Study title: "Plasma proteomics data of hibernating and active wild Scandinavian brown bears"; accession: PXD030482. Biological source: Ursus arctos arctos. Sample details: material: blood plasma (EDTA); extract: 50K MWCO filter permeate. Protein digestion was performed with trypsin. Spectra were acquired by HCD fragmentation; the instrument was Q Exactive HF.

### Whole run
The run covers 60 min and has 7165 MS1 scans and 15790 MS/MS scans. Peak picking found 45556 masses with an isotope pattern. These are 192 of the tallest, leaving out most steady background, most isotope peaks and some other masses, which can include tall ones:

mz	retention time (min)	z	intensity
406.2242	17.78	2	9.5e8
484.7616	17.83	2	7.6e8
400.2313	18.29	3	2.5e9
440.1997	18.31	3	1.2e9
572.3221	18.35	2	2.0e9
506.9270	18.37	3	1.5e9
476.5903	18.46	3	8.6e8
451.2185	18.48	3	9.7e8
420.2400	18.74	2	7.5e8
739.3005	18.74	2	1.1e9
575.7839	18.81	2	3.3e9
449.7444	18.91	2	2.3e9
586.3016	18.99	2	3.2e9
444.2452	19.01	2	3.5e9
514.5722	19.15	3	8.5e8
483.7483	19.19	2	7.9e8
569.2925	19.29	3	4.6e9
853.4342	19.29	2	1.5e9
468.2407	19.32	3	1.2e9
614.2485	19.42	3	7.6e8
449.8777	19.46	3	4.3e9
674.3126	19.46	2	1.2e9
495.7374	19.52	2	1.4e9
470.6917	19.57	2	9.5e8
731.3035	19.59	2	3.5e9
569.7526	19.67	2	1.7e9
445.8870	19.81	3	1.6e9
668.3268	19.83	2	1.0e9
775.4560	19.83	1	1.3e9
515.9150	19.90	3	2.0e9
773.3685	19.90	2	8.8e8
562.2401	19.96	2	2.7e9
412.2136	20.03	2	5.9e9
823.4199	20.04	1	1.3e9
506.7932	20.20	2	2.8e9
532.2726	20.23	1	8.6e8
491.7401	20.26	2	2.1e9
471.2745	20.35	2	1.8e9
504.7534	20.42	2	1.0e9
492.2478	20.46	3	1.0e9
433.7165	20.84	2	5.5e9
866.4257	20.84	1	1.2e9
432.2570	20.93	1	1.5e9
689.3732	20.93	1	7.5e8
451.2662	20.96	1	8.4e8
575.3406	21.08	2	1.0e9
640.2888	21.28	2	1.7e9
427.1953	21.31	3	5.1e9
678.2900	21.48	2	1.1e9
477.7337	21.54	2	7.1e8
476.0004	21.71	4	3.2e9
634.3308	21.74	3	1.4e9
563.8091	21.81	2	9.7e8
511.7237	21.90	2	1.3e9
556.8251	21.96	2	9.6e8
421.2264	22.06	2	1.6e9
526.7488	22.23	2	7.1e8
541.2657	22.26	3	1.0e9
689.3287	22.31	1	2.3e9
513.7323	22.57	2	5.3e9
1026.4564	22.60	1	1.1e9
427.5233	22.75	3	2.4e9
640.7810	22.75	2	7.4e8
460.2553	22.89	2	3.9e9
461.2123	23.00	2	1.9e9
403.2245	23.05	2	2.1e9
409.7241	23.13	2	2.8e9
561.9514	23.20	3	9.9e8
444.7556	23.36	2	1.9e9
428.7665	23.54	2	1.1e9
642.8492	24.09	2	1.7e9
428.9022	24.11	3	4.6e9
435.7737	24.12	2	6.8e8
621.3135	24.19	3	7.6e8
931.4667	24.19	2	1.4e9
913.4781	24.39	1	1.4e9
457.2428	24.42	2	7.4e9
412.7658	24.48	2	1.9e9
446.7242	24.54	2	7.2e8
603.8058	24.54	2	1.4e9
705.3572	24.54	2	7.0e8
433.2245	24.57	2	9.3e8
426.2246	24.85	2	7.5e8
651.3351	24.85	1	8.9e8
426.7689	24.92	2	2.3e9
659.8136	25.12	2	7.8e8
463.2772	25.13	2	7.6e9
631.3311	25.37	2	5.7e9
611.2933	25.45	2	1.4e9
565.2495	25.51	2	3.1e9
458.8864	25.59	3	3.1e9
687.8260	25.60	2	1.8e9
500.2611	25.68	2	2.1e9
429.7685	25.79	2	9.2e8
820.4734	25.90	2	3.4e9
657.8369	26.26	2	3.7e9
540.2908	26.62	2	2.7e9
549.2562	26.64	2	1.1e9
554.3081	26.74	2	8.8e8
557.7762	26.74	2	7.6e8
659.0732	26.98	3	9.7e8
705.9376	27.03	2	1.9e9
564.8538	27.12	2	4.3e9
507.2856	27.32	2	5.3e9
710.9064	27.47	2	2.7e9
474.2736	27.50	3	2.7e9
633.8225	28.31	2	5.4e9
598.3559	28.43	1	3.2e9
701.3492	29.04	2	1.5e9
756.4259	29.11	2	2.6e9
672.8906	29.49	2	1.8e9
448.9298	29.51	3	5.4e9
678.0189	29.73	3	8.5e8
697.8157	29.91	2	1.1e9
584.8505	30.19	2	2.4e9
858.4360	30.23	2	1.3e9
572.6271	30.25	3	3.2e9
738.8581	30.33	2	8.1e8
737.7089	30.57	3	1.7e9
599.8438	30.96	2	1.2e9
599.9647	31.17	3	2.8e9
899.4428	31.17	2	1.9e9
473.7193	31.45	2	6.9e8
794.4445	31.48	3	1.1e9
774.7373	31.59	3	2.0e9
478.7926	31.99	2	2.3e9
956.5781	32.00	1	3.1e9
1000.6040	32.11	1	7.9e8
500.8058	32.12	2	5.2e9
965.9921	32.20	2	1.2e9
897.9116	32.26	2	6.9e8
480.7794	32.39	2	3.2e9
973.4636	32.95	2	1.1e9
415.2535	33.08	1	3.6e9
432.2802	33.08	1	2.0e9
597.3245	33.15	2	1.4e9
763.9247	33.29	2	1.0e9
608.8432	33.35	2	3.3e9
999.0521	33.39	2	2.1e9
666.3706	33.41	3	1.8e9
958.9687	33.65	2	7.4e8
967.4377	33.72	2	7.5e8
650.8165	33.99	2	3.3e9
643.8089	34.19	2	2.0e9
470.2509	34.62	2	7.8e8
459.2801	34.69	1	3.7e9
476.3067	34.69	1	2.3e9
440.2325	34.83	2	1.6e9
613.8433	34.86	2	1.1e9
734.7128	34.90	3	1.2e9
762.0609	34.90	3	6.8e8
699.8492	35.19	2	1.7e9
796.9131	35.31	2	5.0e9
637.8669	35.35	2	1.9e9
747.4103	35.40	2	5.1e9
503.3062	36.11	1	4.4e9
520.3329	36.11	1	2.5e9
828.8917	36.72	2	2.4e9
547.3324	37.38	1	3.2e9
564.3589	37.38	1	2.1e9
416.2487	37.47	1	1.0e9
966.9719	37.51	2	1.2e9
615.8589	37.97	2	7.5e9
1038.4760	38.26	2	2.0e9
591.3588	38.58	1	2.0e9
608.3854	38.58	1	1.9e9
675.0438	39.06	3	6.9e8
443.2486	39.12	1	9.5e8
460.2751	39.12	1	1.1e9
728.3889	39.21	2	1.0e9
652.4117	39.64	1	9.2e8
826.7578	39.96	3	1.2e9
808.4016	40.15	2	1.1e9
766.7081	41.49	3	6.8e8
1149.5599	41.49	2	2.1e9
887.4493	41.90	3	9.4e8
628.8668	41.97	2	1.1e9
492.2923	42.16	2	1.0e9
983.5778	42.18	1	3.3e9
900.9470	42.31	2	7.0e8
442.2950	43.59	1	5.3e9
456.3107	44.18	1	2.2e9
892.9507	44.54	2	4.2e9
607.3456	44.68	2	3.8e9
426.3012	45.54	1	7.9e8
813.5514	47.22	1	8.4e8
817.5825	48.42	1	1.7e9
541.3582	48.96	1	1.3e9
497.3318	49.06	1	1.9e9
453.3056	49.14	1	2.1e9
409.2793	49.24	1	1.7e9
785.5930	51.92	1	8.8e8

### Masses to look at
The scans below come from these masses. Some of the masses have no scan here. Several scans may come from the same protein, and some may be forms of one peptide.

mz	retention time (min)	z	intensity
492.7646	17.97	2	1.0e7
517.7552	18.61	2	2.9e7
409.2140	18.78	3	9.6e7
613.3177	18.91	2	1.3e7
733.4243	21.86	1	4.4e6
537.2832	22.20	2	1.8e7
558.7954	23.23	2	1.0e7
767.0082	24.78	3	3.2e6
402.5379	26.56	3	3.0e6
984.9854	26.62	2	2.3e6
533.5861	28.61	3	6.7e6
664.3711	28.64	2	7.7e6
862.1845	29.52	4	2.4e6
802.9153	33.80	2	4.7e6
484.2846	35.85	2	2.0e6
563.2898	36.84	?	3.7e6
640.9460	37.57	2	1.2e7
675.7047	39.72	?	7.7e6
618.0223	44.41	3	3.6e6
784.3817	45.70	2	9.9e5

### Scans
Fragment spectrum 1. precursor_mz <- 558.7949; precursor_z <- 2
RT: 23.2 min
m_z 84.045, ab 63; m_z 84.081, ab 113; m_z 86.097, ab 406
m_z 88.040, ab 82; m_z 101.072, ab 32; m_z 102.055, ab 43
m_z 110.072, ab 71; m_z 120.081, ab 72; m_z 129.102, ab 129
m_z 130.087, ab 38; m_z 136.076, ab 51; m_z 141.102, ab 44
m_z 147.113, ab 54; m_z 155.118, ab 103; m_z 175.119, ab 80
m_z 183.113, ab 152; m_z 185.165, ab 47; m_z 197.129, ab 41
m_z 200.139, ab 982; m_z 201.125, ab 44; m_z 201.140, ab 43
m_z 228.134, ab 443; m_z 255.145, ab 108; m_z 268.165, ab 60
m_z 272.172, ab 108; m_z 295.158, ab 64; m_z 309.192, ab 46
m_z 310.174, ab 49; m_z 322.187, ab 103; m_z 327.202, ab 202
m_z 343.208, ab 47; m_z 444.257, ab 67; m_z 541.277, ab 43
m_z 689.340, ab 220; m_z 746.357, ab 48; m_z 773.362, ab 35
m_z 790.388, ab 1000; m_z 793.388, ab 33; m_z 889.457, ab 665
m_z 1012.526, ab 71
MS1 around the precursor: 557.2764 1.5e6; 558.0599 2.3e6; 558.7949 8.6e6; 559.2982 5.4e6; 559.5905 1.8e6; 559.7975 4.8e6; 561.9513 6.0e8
Best hit: NLVTMNTAPR - 0.99
Interpreted peaks:
- y1, 175.119
- y2, 272.172
- y3, 343.208
- y4, 444.257
- y6, 689.340
- y7, 790.388
- y8, 889.457
- b2, 228.134
- b3, 327.202
- y2-NH3, 255.145
- y7-NH3, 773.362
- b3-H2O, 309.192
- b3-NH3, 310.174
- b5-H2O, 541.277
- a2, 200.139
- internal VT-H2O, 183.113
- internal VT, 201.125
- imm L/I, 86.097

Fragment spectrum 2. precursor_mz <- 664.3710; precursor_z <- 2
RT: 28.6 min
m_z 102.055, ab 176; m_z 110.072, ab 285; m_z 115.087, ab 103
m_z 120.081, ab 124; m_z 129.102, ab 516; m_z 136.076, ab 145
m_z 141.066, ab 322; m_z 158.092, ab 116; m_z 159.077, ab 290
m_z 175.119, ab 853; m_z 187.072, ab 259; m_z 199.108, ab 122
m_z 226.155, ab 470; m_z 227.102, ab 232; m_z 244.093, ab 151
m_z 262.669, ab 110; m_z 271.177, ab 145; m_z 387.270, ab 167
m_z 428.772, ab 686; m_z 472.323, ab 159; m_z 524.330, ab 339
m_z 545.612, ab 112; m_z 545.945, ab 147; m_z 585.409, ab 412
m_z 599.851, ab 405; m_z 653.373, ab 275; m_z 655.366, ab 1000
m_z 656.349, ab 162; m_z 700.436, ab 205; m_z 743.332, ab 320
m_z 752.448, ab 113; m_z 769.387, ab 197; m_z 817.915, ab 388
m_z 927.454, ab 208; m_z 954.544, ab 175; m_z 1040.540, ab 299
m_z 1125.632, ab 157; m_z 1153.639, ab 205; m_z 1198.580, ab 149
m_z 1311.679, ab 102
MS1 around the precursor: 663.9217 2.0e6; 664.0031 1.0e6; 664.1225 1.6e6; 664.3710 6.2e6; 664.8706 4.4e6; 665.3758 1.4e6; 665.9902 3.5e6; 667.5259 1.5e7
Best hit: ENLDRDIALLR - 0.99
Interpreted peaks:
- y1, 175.119
- y4, 472.323
- y5, 585.409
- y6, 700.436
- y7 2+, 428.772
- y10 2+, 599.851
- b2, 244.093
- b6, 743.332
- b8, 927.454
- b9, 1040.540
- y1-NH3, 158.092
- y2-NH3, 271.177
- y8-NH3, 954.544
- a1, 102.055
- precursor-H2O 2+, 655.366

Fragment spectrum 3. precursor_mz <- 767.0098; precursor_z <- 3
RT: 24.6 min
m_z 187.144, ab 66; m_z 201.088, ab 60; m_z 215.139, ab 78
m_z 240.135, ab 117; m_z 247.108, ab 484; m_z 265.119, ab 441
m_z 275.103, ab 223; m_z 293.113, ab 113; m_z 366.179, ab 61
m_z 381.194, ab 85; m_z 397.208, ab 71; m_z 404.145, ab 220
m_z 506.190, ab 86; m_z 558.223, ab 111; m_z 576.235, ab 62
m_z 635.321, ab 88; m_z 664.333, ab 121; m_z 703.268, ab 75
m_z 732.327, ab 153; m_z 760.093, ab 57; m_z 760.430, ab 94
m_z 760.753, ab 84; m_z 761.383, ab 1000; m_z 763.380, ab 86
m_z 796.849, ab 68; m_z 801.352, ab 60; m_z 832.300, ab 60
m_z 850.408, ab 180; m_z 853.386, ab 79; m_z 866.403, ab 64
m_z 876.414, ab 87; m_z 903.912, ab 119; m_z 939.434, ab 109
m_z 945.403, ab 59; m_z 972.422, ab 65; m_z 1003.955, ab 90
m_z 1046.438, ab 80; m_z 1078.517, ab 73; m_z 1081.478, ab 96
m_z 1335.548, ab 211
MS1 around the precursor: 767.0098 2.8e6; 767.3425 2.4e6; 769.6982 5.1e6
Best hit: VEHYSNAGNTM[Oxidation]DLSQSIMER with an M+1 precursor - 0.90
Interpreted peaks:
- y5, 635.321
- y6, 763.380
- y7, 850.408
- y9, 1078.517
- b3, 366.179
- b7, 801.352
- b9, 972.422
- b12, 1335.548

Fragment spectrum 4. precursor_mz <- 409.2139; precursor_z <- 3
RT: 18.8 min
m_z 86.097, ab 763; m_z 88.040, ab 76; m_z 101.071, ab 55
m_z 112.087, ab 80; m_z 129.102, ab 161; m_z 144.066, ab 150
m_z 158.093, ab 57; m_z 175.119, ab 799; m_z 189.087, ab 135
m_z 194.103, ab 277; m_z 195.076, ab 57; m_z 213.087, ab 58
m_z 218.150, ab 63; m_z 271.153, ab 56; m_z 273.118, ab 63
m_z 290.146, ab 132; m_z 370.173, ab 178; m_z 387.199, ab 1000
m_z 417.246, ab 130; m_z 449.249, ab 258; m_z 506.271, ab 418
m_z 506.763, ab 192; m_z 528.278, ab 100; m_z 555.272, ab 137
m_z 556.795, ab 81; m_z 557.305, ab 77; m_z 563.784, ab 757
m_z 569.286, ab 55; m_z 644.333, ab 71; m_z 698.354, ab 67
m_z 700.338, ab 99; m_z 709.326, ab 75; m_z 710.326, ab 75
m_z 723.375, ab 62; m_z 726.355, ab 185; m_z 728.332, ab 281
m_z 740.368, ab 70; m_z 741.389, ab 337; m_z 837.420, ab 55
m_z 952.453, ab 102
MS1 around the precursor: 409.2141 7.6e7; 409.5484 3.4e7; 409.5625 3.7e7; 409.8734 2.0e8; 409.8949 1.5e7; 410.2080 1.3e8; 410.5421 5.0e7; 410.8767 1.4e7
Best hit: VN[Deamidated]NRPSGIPDR - 0.55 / VNN[Deamidated]RPSGIPDR - 0.40
Interpreted peaks (best match):
- y1, 175.119
- y2, 290.146
- y3, 387.199
- y3 2+, 194.103
- y5, 557.305
- y6, 644.333
- y7, 741.389
- y8 2+, 449.249
- y9 2+, 506.271
- y10 2+, 563.784
- b7, 726.355
- y1-NH3, 158.093
- y2-NH3, 273.118
- y3-NH3, 370.173
- y7-H2O, 723.375
- y10-NH3 2+, 555.272
- b7-NH3, 709.326
- a7, 698.354
- internal PD, 213.087
- internal NR, 271.153
- imm L/I, 86.097
- imm D, 88.040
- imm R-NH3, 112.087

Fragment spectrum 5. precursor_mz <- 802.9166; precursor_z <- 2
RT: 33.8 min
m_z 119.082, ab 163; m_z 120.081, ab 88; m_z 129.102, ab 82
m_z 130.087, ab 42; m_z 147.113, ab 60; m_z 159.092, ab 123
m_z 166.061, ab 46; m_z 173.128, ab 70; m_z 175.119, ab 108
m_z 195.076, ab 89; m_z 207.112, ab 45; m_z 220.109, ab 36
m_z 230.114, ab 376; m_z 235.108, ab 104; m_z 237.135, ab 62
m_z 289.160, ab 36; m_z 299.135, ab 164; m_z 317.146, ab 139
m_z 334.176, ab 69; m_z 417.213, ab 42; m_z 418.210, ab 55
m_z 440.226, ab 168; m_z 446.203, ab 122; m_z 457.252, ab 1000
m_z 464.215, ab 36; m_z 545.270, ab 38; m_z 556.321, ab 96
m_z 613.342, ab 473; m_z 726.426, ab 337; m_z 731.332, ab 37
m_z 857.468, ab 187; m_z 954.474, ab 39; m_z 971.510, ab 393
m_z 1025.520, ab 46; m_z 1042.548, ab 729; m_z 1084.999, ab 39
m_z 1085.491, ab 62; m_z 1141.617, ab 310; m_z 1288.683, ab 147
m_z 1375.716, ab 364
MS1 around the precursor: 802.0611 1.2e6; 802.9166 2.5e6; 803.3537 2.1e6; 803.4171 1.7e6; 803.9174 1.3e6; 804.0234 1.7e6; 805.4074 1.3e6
Best hit: TQSFVANMLGVPANR - 0.99
Interpreted peaks:
- y1, 175.119
- y2, 289.160
- y4, 457.252
- y5, 556.321
- y6, 613.342
- y7, 726.426
- y8, 857.468
- y9, 971.510
- y10, 1042.548
- y11, 1141.617
- y12, 1288.683
- y13, 1375.716
- b2, 230.114
- b3, 317.146
- b4, 464.215
- y4-NH3, 440.226
- y10-NH3, 1025.520
- b3-H2O, 299.135
- b4-H2O, 446.203
- b5-H2O, 545.270
- b7-NH3, 731.332
- internal SF-CO, 207.112
- internal SF, 235.108
- internal SFV, 334.176
- imm F, 120.081

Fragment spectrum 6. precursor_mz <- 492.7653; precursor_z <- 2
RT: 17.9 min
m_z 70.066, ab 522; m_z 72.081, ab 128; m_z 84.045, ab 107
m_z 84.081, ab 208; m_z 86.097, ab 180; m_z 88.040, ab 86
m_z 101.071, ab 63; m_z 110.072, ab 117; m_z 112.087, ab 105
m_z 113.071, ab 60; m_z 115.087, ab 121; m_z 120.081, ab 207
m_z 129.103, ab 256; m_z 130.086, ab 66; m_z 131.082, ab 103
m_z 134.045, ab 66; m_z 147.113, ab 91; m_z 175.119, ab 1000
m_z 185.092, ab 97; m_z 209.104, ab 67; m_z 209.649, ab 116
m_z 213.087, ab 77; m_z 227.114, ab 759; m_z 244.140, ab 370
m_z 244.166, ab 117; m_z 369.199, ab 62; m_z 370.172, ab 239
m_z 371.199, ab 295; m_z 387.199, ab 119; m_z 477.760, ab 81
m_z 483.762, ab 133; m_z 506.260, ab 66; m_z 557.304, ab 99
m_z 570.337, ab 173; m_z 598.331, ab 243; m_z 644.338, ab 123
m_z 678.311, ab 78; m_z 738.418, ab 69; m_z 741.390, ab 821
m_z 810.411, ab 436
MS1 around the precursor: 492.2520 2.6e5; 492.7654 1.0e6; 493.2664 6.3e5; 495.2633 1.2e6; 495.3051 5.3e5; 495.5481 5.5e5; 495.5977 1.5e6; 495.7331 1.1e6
Best hit: SRPSGIPDR - 0.99
Interpreted peaks:
- y1, 175.119
- y3, 387.199
- y5, 557.304
- y6, 644.338
- y7, 741.390
- y7 2+, 371.199
- b2, 244.140
- b6, 598.331
- b8, 810.411
- y3-NH3, 370.172
- b2-NH3, 227.114
- a6, 570.337
- precursor-H2O 2+, 483.762
- internal PS, 185.092
- internal PD, 213.087
- imm P, 70.066
- imm L/I, 86.097
- imm D, 88.040
- imm R-NH3, 112.087

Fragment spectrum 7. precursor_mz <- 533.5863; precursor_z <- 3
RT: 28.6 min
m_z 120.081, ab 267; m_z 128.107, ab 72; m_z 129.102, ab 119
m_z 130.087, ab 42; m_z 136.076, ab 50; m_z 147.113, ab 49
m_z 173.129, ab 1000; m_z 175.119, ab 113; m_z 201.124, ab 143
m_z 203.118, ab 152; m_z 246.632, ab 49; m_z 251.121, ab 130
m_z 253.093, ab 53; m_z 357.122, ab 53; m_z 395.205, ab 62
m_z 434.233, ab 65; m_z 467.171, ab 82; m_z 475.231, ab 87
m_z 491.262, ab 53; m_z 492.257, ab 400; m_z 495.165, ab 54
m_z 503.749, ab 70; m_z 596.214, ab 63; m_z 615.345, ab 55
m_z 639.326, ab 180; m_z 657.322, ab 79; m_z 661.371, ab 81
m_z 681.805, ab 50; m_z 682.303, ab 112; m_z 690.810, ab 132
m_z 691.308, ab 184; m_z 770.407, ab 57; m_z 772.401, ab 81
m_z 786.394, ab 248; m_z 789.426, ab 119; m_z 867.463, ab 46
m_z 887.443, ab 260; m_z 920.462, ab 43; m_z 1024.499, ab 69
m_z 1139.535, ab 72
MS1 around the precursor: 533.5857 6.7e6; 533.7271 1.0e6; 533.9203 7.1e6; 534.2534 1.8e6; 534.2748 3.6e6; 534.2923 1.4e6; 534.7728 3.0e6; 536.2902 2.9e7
Best hit: TVQMDHTFFPGYR - 0.99
Interpreted peaks:
- y1, 175.119
- y3, 395.205
- y4, 492.257
- y4 2+, 246.632
- y5, 639.326
- y6, 786.394
- y7, 887.443
- y8, 1024.499
- y9, 1139.535
- b2, 201.124
- y4-NH3, 475.231
- y8-H2O 2+, 503.749
- y11-H2O 2+, 690.810
- y11-NH3 2+, 691.308
- a2, 173.129
- internal DH, 253.093
- imm F, 120.081
- imm Y, 136.076
Likely also present: FMQAVTGWK (2+), giving y1 147.113, y4 491.262, y6 661.371, y7 789.426, y8 920.462

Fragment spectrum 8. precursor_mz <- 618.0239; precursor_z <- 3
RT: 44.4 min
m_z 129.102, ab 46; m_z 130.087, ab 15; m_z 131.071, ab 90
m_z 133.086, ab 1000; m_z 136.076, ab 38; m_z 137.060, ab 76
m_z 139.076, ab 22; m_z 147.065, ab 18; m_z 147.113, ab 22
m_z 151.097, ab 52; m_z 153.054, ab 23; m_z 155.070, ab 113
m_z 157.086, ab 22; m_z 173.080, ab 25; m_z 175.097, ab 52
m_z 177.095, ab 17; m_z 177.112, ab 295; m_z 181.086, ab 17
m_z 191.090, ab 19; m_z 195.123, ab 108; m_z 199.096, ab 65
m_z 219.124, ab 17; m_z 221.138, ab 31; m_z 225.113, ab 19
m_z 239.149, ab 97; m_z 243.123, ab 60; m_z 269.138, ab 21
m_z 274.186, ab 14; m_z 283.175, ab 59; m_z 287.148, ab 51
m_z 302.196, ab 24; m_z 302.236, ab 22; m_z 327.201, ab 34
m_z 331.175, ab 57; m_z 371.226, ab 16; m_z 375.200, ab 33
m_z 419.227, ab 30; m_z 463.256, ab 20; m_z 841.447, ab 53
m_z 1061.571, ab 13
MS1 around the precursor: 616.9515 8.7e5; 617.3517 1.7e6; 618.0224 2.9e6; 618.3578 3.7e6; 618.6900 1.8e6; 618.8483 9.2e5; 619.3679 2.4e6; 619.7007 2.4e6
Best hit: not identified

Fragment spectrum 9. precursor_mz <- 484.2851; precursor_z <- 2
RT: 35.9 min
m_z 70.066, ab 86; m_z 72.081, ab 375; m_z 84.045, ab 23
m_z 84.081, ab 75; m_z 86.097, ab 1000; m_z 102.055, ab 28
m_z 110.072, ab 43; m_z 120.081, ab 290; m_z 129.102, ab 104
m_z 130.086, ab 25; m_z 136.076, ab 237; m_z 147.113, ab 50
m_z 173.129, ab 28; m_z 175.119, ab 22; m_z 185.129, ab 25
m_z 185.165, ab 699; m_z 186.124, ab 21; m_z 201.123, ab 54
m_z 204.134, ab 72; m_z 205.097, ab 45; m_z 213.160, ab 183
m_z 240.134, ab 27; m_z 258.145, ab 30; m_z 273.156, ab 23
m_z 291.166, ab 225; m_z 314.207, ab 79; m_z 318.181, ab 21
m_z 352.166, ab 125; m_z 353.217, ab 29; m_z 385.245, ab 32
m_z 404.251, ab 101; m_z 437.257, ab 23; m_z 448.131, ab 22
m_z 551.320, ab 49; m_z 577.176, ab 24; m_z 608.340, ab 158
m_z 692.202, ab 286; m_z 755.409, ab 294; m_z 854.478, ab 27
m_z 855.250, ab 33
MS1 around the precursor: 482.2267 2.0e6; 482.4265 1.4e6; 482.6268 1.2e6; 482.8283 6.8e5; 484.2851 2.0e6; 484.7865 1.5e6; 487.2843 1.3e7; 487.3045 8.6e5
Best hit: LVFGFLSGK - 0.99
Interpreted peaks:
- y1, 147.113
- y2, 204.134
- y3, 291.166
- y4, 404.251
- y5, 551.320
- y6, 608.340
- y7, 755.409
- y8, 854.478
- b2, 213.160
- y1-H2O, 129.102
- y1-NH3, 130.086
- y2-H2O, 186.124
- y3-H2O, 273.156
- a2, 185.165
- internal LS-CO, 173.129
- internal LS, 201.123
- internal FG, 205.097
- internal LSG-H2O, 240.134
- internal LSG, 258.145
- internal GFL, 318.181
- internal FGF, 352.166
- imm V, 72.081
- imm K-NH3, 84.081
- imm L/I, 86.097
- imm F, 120.081

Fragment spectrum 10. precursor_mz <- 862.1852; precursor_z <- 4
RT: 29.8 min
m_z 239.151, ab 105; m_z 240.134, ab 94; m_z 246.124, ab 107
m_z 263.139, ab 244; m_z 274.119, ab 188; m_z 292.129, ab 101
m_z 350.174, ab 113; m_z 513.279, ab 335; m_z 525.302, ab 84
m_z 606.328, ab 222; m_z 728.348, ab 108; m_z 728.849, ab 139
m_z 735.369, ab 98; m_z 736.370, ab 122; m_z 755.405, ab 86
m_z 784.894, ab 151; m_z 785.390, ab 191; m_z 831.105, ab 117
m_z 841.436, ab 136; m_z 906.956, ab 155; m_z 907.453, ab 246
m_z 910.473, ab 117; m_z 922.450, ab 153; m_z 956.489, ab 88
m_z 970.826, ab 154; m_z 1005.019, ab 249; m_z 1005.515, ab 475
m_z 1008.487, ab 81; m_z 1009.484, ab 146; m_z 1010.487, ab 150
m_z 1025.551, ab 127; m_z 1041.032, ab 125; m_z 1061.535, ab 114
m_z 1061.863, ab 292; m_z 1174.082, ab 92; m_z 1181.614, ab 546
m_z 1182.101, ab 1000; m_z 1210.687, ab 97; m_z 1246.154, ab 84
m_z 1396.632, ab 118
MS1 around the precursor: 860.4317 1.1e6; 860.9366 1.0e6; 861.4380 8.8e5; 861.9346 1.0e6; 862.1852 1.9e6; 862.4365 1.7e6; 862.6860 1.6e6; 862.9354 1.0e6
Best hit: YVSWYQQKPGQAPVMIINSNN[Deamidated]NRPSGIPER with an M+1 precursor - 0.40
Interpreted peaks:
- y7, 755.405
- y9, 1025.551
- y9 2+, 513.279
- y13 2+, 728.348
- y14 2+, 784.894
- y15 2+, 841.436
- y16 2+, 906.956
- y17 2+, 956.489
- y18 2+, 1005.019
- y22 2+, 1181.614
- y28 3+, 1061.535
- b2, 263.139
- b3, 350.174
- y13 2+ iso1, 728.849
- y14 2+ iso1, 785.390
- y16 2+ iso1, 907.453
- y18 2+ iso1, 1005.515
- y28 3+ iso1, 1061.863

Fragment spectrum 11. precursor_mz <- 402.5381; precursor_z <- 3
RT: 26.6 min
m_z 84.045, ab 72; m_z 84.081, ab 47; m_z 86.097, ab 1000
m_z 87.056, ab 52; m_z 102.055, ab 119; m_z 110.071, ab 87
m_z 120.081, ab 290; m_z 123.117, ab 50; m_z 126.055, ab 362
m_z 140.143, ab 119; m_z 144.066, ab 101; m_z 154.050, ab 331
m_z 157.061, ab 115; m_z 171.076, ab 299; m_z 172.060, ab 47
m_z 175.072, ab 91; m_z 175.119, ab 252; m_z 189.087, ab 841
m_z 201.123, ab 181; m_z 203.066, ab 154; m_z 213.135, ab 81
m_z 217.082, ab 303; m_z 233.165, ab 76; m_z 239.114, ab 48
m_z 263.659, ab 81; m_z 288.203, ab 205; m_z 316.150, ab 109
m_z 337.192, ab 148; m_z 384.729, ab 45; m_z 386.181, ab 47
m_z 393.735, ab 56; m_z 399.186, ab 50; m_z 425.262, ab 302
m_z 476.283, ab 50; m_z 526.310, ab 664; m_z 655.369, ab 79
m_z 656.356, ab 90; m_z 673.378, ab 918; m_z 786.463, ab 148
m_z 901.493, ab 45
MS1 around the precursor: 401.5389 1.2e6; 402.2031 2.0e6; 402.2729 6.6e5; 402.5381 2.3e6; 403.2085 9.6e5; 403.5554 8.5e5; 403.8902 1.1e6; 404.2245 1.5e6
Best hit: unassigned

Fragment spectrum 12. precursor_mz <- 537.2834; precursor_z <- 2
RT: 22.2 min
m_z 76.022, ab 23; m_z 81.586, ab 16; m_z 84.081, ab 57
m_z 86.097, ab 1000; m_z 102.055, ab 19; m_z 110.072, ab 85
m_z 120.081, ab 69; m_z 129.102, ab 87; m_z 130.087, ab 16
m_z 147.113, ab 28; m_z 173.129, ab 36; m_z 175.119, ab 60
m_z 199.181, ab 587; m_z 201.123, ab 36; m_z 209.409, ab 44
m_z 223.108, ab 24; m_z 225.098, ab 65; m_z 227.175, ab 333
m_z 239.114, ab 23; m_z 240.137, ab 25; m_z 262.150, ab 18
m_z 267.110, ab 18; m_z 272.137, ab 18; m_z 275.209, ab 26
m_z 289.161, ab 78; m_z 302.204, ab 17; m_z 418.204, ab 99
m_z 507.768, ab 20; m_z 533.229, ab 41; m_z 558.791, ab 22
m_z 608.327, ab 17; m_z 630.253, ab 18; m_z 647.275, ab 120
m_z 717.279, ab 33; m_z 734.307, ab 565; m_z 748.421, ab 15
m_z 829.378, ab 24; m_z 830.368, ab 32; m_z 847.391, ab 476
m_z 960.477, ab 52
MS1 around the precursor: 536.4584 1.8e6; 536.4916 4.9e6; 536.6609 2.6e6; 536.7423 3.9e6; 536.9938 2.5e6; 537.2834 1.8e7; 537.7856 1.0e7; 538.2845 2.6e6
Best hit: LLISNDENR - 0.75
Interpreted peaks:
- y1, 175.119
- y2, 289.161
- y3, 418.204
- y4, 533.229
- y5, 647.275
- y6, 734.307
- y7, 847.391
- y8, 960.477
- b2, 227.175
- y2-NH3, 272.137
- y5-NH3, 630.253
- y6-NH3, 717.279
- y7-H2O, 829.378
- y7-NH3, 830.368
- a2, 199.181
- internal IS-CO, 173.129
- internal IS, 201.123
- imm L/I, 86.097
- imm E, 102.055

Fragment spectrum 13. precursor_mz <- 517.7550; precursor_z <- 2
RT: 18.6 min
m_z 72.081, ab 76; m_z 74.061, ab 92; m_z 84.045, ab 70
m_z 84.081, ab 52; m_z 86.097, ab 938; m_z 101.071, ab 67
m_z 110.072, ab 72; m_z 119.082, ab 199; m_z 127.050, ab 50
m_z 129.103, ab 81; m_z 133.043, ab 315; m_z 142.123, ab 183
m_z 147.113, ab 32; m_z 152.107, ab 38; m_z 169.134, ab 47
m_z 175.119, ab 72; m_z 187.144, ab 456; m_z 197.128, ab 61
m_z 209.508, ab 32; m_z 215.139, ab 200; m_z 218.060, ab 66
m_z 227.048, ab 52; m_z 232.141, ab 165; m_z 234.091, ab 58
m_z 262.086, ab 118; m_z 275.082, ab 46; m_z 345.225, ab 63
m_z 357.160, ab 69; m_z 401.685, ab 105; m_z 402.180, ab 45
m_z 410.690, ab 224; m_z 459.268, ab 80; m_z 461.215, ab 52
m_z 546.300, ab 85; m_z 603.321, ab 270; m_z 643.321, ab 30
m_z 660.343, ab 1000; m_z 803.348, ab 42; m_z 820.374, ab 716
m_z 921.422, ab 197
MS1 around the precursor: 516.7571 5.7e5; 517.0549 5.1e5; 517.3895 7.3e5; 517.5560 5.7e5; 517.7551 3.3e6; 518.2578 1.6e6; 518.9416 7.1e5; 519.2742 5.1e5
Best hit: ITC[Carbamidomethyl]GGNSIGR - 0.99
Interpreted peaks:
- y1, 175.119
- y2, 232.141
- y3, 345.225
- y5, 546.300
- y6, 603.321
- y7, 660.343
- y8, 820.374
- y8 2+, 410.690
- y9, 921.422
- y9 2+, 461.215
- b2, 215.139
- y7-NH3, 643.321
- y8-NH3, 803.348
- y8-H2O 2+, 401.685
- y8-NH3 2+, 402.180
- b2-H2O, 197.128
- b3-H2O, 357.160
- a2, 187.144
- internal C[Carbamidomethyl]G, 218.060
- internal TC[Carbamidomethyl]-CO, 234.091
- internal TC[Carbamidomethyl], 262.086
- internal C[Carbamidomethyl]GG, 275.082
- imm T, 74.061
- imm L/I, 86.097
- imm C(cam), 133.043

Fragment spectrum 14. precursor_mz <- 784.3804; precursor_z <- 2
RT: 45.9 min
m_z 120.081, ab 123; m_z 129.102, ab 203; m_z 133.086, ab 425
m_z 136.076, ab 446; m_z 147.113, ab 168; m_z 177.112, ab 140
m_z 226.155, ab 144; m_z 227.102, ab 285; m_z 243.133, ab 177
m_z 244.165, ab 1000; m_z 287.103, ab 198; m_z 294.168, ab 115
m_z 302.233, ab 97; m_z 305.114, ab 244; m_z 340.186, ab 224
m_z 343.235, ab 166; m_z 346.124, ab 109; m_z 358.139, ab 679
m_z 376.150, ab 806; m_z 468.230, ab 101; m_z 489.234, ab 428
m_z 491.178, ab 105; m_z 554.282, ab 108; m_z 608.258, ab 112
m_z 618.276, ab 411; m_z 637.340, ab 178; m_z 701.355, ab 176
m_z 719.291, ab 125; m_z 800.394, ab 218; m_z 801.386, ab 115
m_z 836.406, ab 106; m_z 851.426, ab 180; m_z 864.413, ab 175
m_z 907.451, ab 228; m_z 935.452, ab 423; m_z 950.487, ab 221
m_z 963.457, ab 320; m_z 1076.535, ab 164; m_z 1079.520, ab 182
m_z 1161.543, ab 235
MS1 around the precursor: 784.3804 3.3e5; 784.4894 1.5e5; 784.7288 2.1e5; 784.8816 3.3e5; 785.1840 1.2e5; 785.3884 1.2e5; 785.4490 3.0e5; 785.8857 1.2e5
Best hit: no confident match

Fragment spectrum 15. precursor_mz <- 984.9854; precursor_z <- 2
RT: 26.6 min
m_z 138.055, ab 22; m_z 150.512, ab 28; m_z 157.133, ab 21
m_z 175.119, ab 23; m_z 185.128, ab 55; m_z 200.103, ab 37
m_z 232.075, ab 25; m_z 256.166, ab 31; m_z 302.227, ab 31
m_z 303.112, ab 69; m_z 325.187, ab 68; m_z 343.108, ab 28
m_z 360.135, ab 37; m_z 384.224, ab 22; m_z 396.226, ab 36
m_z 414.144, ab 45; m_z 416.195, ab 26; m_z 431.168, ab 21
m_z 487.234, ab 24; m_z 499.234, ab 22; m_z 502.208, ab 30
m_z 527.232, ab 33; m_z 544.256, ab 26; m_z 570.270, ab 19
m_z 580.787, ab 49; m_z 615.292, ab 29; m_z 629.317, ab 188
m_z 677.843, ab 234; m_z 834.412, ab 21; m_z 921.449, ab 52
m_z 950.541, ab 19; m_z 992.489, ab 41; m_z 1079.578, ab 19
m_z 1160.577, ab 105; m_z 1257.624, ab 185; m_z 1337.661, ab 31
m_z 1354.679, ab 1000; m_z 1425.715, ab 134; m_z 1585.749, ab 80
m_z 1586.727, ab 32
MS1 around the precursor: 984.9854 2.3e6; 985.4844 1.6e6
Best hit: ALAQC[Carbamidomethyl]APPPAASAC[Carbamidomethyl]SELVR - 0.99
Interpreted peaks:
- y1, 175.119
- y7, 834.412
- y8, 921.449
- y9, 992.489
- y11, 1160.577
- y11 2+, 580.787
- y12, 1257.624
- y12 2+, 629.317
- y13, 1354.679
- y13 2+, 677.843
- y14, 1425.715
- y15, 1585.749
- b2, 185.128
- b3, 256.166
- b4, 384.224
- b5, 544.256
- b6, 615.292
- y13-NH3, 1337.661
- b5-NH3, 527.232
- a2, 157.133
- internal AQ, 200.103
- internal C[Carbamidomethyl]A, 232.075
- internal AQC[Carbamidomethyl], 360.135
- internal AQC[Carbamidomethyl]A, 431.168

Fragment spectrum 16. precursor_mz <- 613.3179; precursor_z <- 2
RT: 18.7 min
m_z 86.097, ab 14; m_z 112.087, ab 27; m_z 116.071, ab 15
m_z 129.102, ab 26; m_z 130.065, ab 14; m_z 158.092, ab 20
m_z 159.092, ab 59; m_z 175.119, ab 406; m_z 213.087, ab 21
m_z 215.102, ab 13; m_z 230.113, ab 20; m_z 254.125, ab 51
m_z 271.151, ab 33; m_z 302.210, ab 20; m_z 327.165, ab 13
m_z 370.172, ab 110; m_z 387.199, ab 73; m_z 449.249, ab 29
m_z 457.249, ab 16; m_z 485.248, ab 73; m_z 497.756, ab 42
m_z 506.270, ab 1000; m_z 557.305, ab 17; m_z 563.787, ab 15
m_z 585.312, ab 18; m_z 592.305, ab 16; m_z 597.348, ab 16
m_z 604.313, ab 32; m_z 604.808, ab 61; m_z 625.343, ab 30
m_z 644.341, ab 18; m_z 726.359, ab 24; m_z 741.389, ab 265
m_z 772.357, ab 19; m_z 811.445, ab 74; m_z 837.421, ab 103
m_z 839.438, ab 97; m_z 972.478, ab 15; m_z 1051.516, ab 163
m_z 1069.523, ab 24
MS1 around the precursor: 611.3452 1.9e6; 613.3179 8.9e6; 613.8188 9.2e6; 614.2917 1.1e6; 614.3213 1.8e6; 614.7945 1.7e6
Best hit: VN[Deamidated]NRPSGIPDR - 0.99
Interpreted peaks:
- y1, 175.119
- y3, 387.199
- y5, 557.305
- y6, 644.341
- y7, 741.389
- y8 2+, 449.249
- y9 2+, 506.270
- y10 2+, 563.787
- b2, 215.102
- b4, 485.248
- b7, 726.359
- b8, 839.438
- b10, 1051.516
- y1-NH3, 158.092
- y3-NH3, 370.172
- y9-NH3 2+, 497.756
- a4, 457.249
- a8, 811.445
- precursor-H2O 2+, 604.313
- precursor-NH3 2+, 604.808
- internal PD, 213.087
- internal NR, 271.151
- imm L/I, 86.097
- imm R-NH3, 112.087

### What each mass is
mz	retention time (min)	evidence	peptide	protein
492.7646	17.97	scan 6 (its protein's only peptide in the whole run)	SRPSGIPDR	Ig-like domain-containing protein (A0A452RJI3) (rests on one peptide)
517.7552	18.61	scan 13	ITC[Carbamidomethyl]GGNSIGR	Ig-like domain-containing protein (A0A452SX96)
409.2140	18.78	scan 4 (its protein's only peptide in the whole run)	VN[Deamidated]NRPSGIPDR (site uncertain)	Ig-like domain-containing protein (A0A452QM74) (rests on one peptide)
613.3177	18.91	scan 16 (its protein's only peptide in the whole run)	VN[Deamidated]NRPSGIPDR	Ig-like domain-containing protein (A0A452QM74) (rests on one peptide)
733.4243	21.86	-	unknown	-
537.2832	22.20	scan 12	LLISNDENR (uncertain)	-
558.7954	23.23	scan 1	NLVTMNTAPR	AOC3
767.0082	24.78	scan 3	VEHYSNAGNTM[Oxidation]DLSQSIMER with an M+1 precursor	XDH
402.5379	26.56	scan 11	unknown	-
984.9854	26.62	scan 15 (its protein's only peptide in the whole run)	ALAQC[Carbamidomethyl]APPPAASAC[Carbamidomethyl]SELVR	IGFBP3 (rests on one peptide)
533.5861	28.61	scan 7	TVQMDHTFFPGYR	XDH
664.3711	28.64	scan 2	ENLDRDIALLR	Prothrombin (A0A8M1GH29)
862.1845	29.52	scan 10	YVSWYQQKPGQAPVMIINSNN[Deamidated]NRPSGIPER with an M+1 precursor (only a guess)	Ig-like domain-containing protein (A0A452U3T6), if the peptide is right
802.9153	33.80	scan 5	TQSFVANMLGVPANR	XDH
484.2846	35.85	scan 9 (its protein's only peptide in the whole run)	LVFGFLSGK	Purine nucleoside phosphorylase (A0A384BIB6) (rests on one peptide)
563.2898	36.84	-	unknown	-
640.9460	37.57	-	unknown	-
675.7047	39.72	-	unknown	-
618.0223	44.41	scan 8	unknown	-
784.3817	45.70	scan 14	unknown	-

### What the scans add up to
- Scans 3, 5 and 7: 3 peptides of xanthine dehydrogenase (XDH, A0A452RHW3, Ursus americanus). These scans cover residues 363-375, 754-768 and 843-862 of its 1313 residues.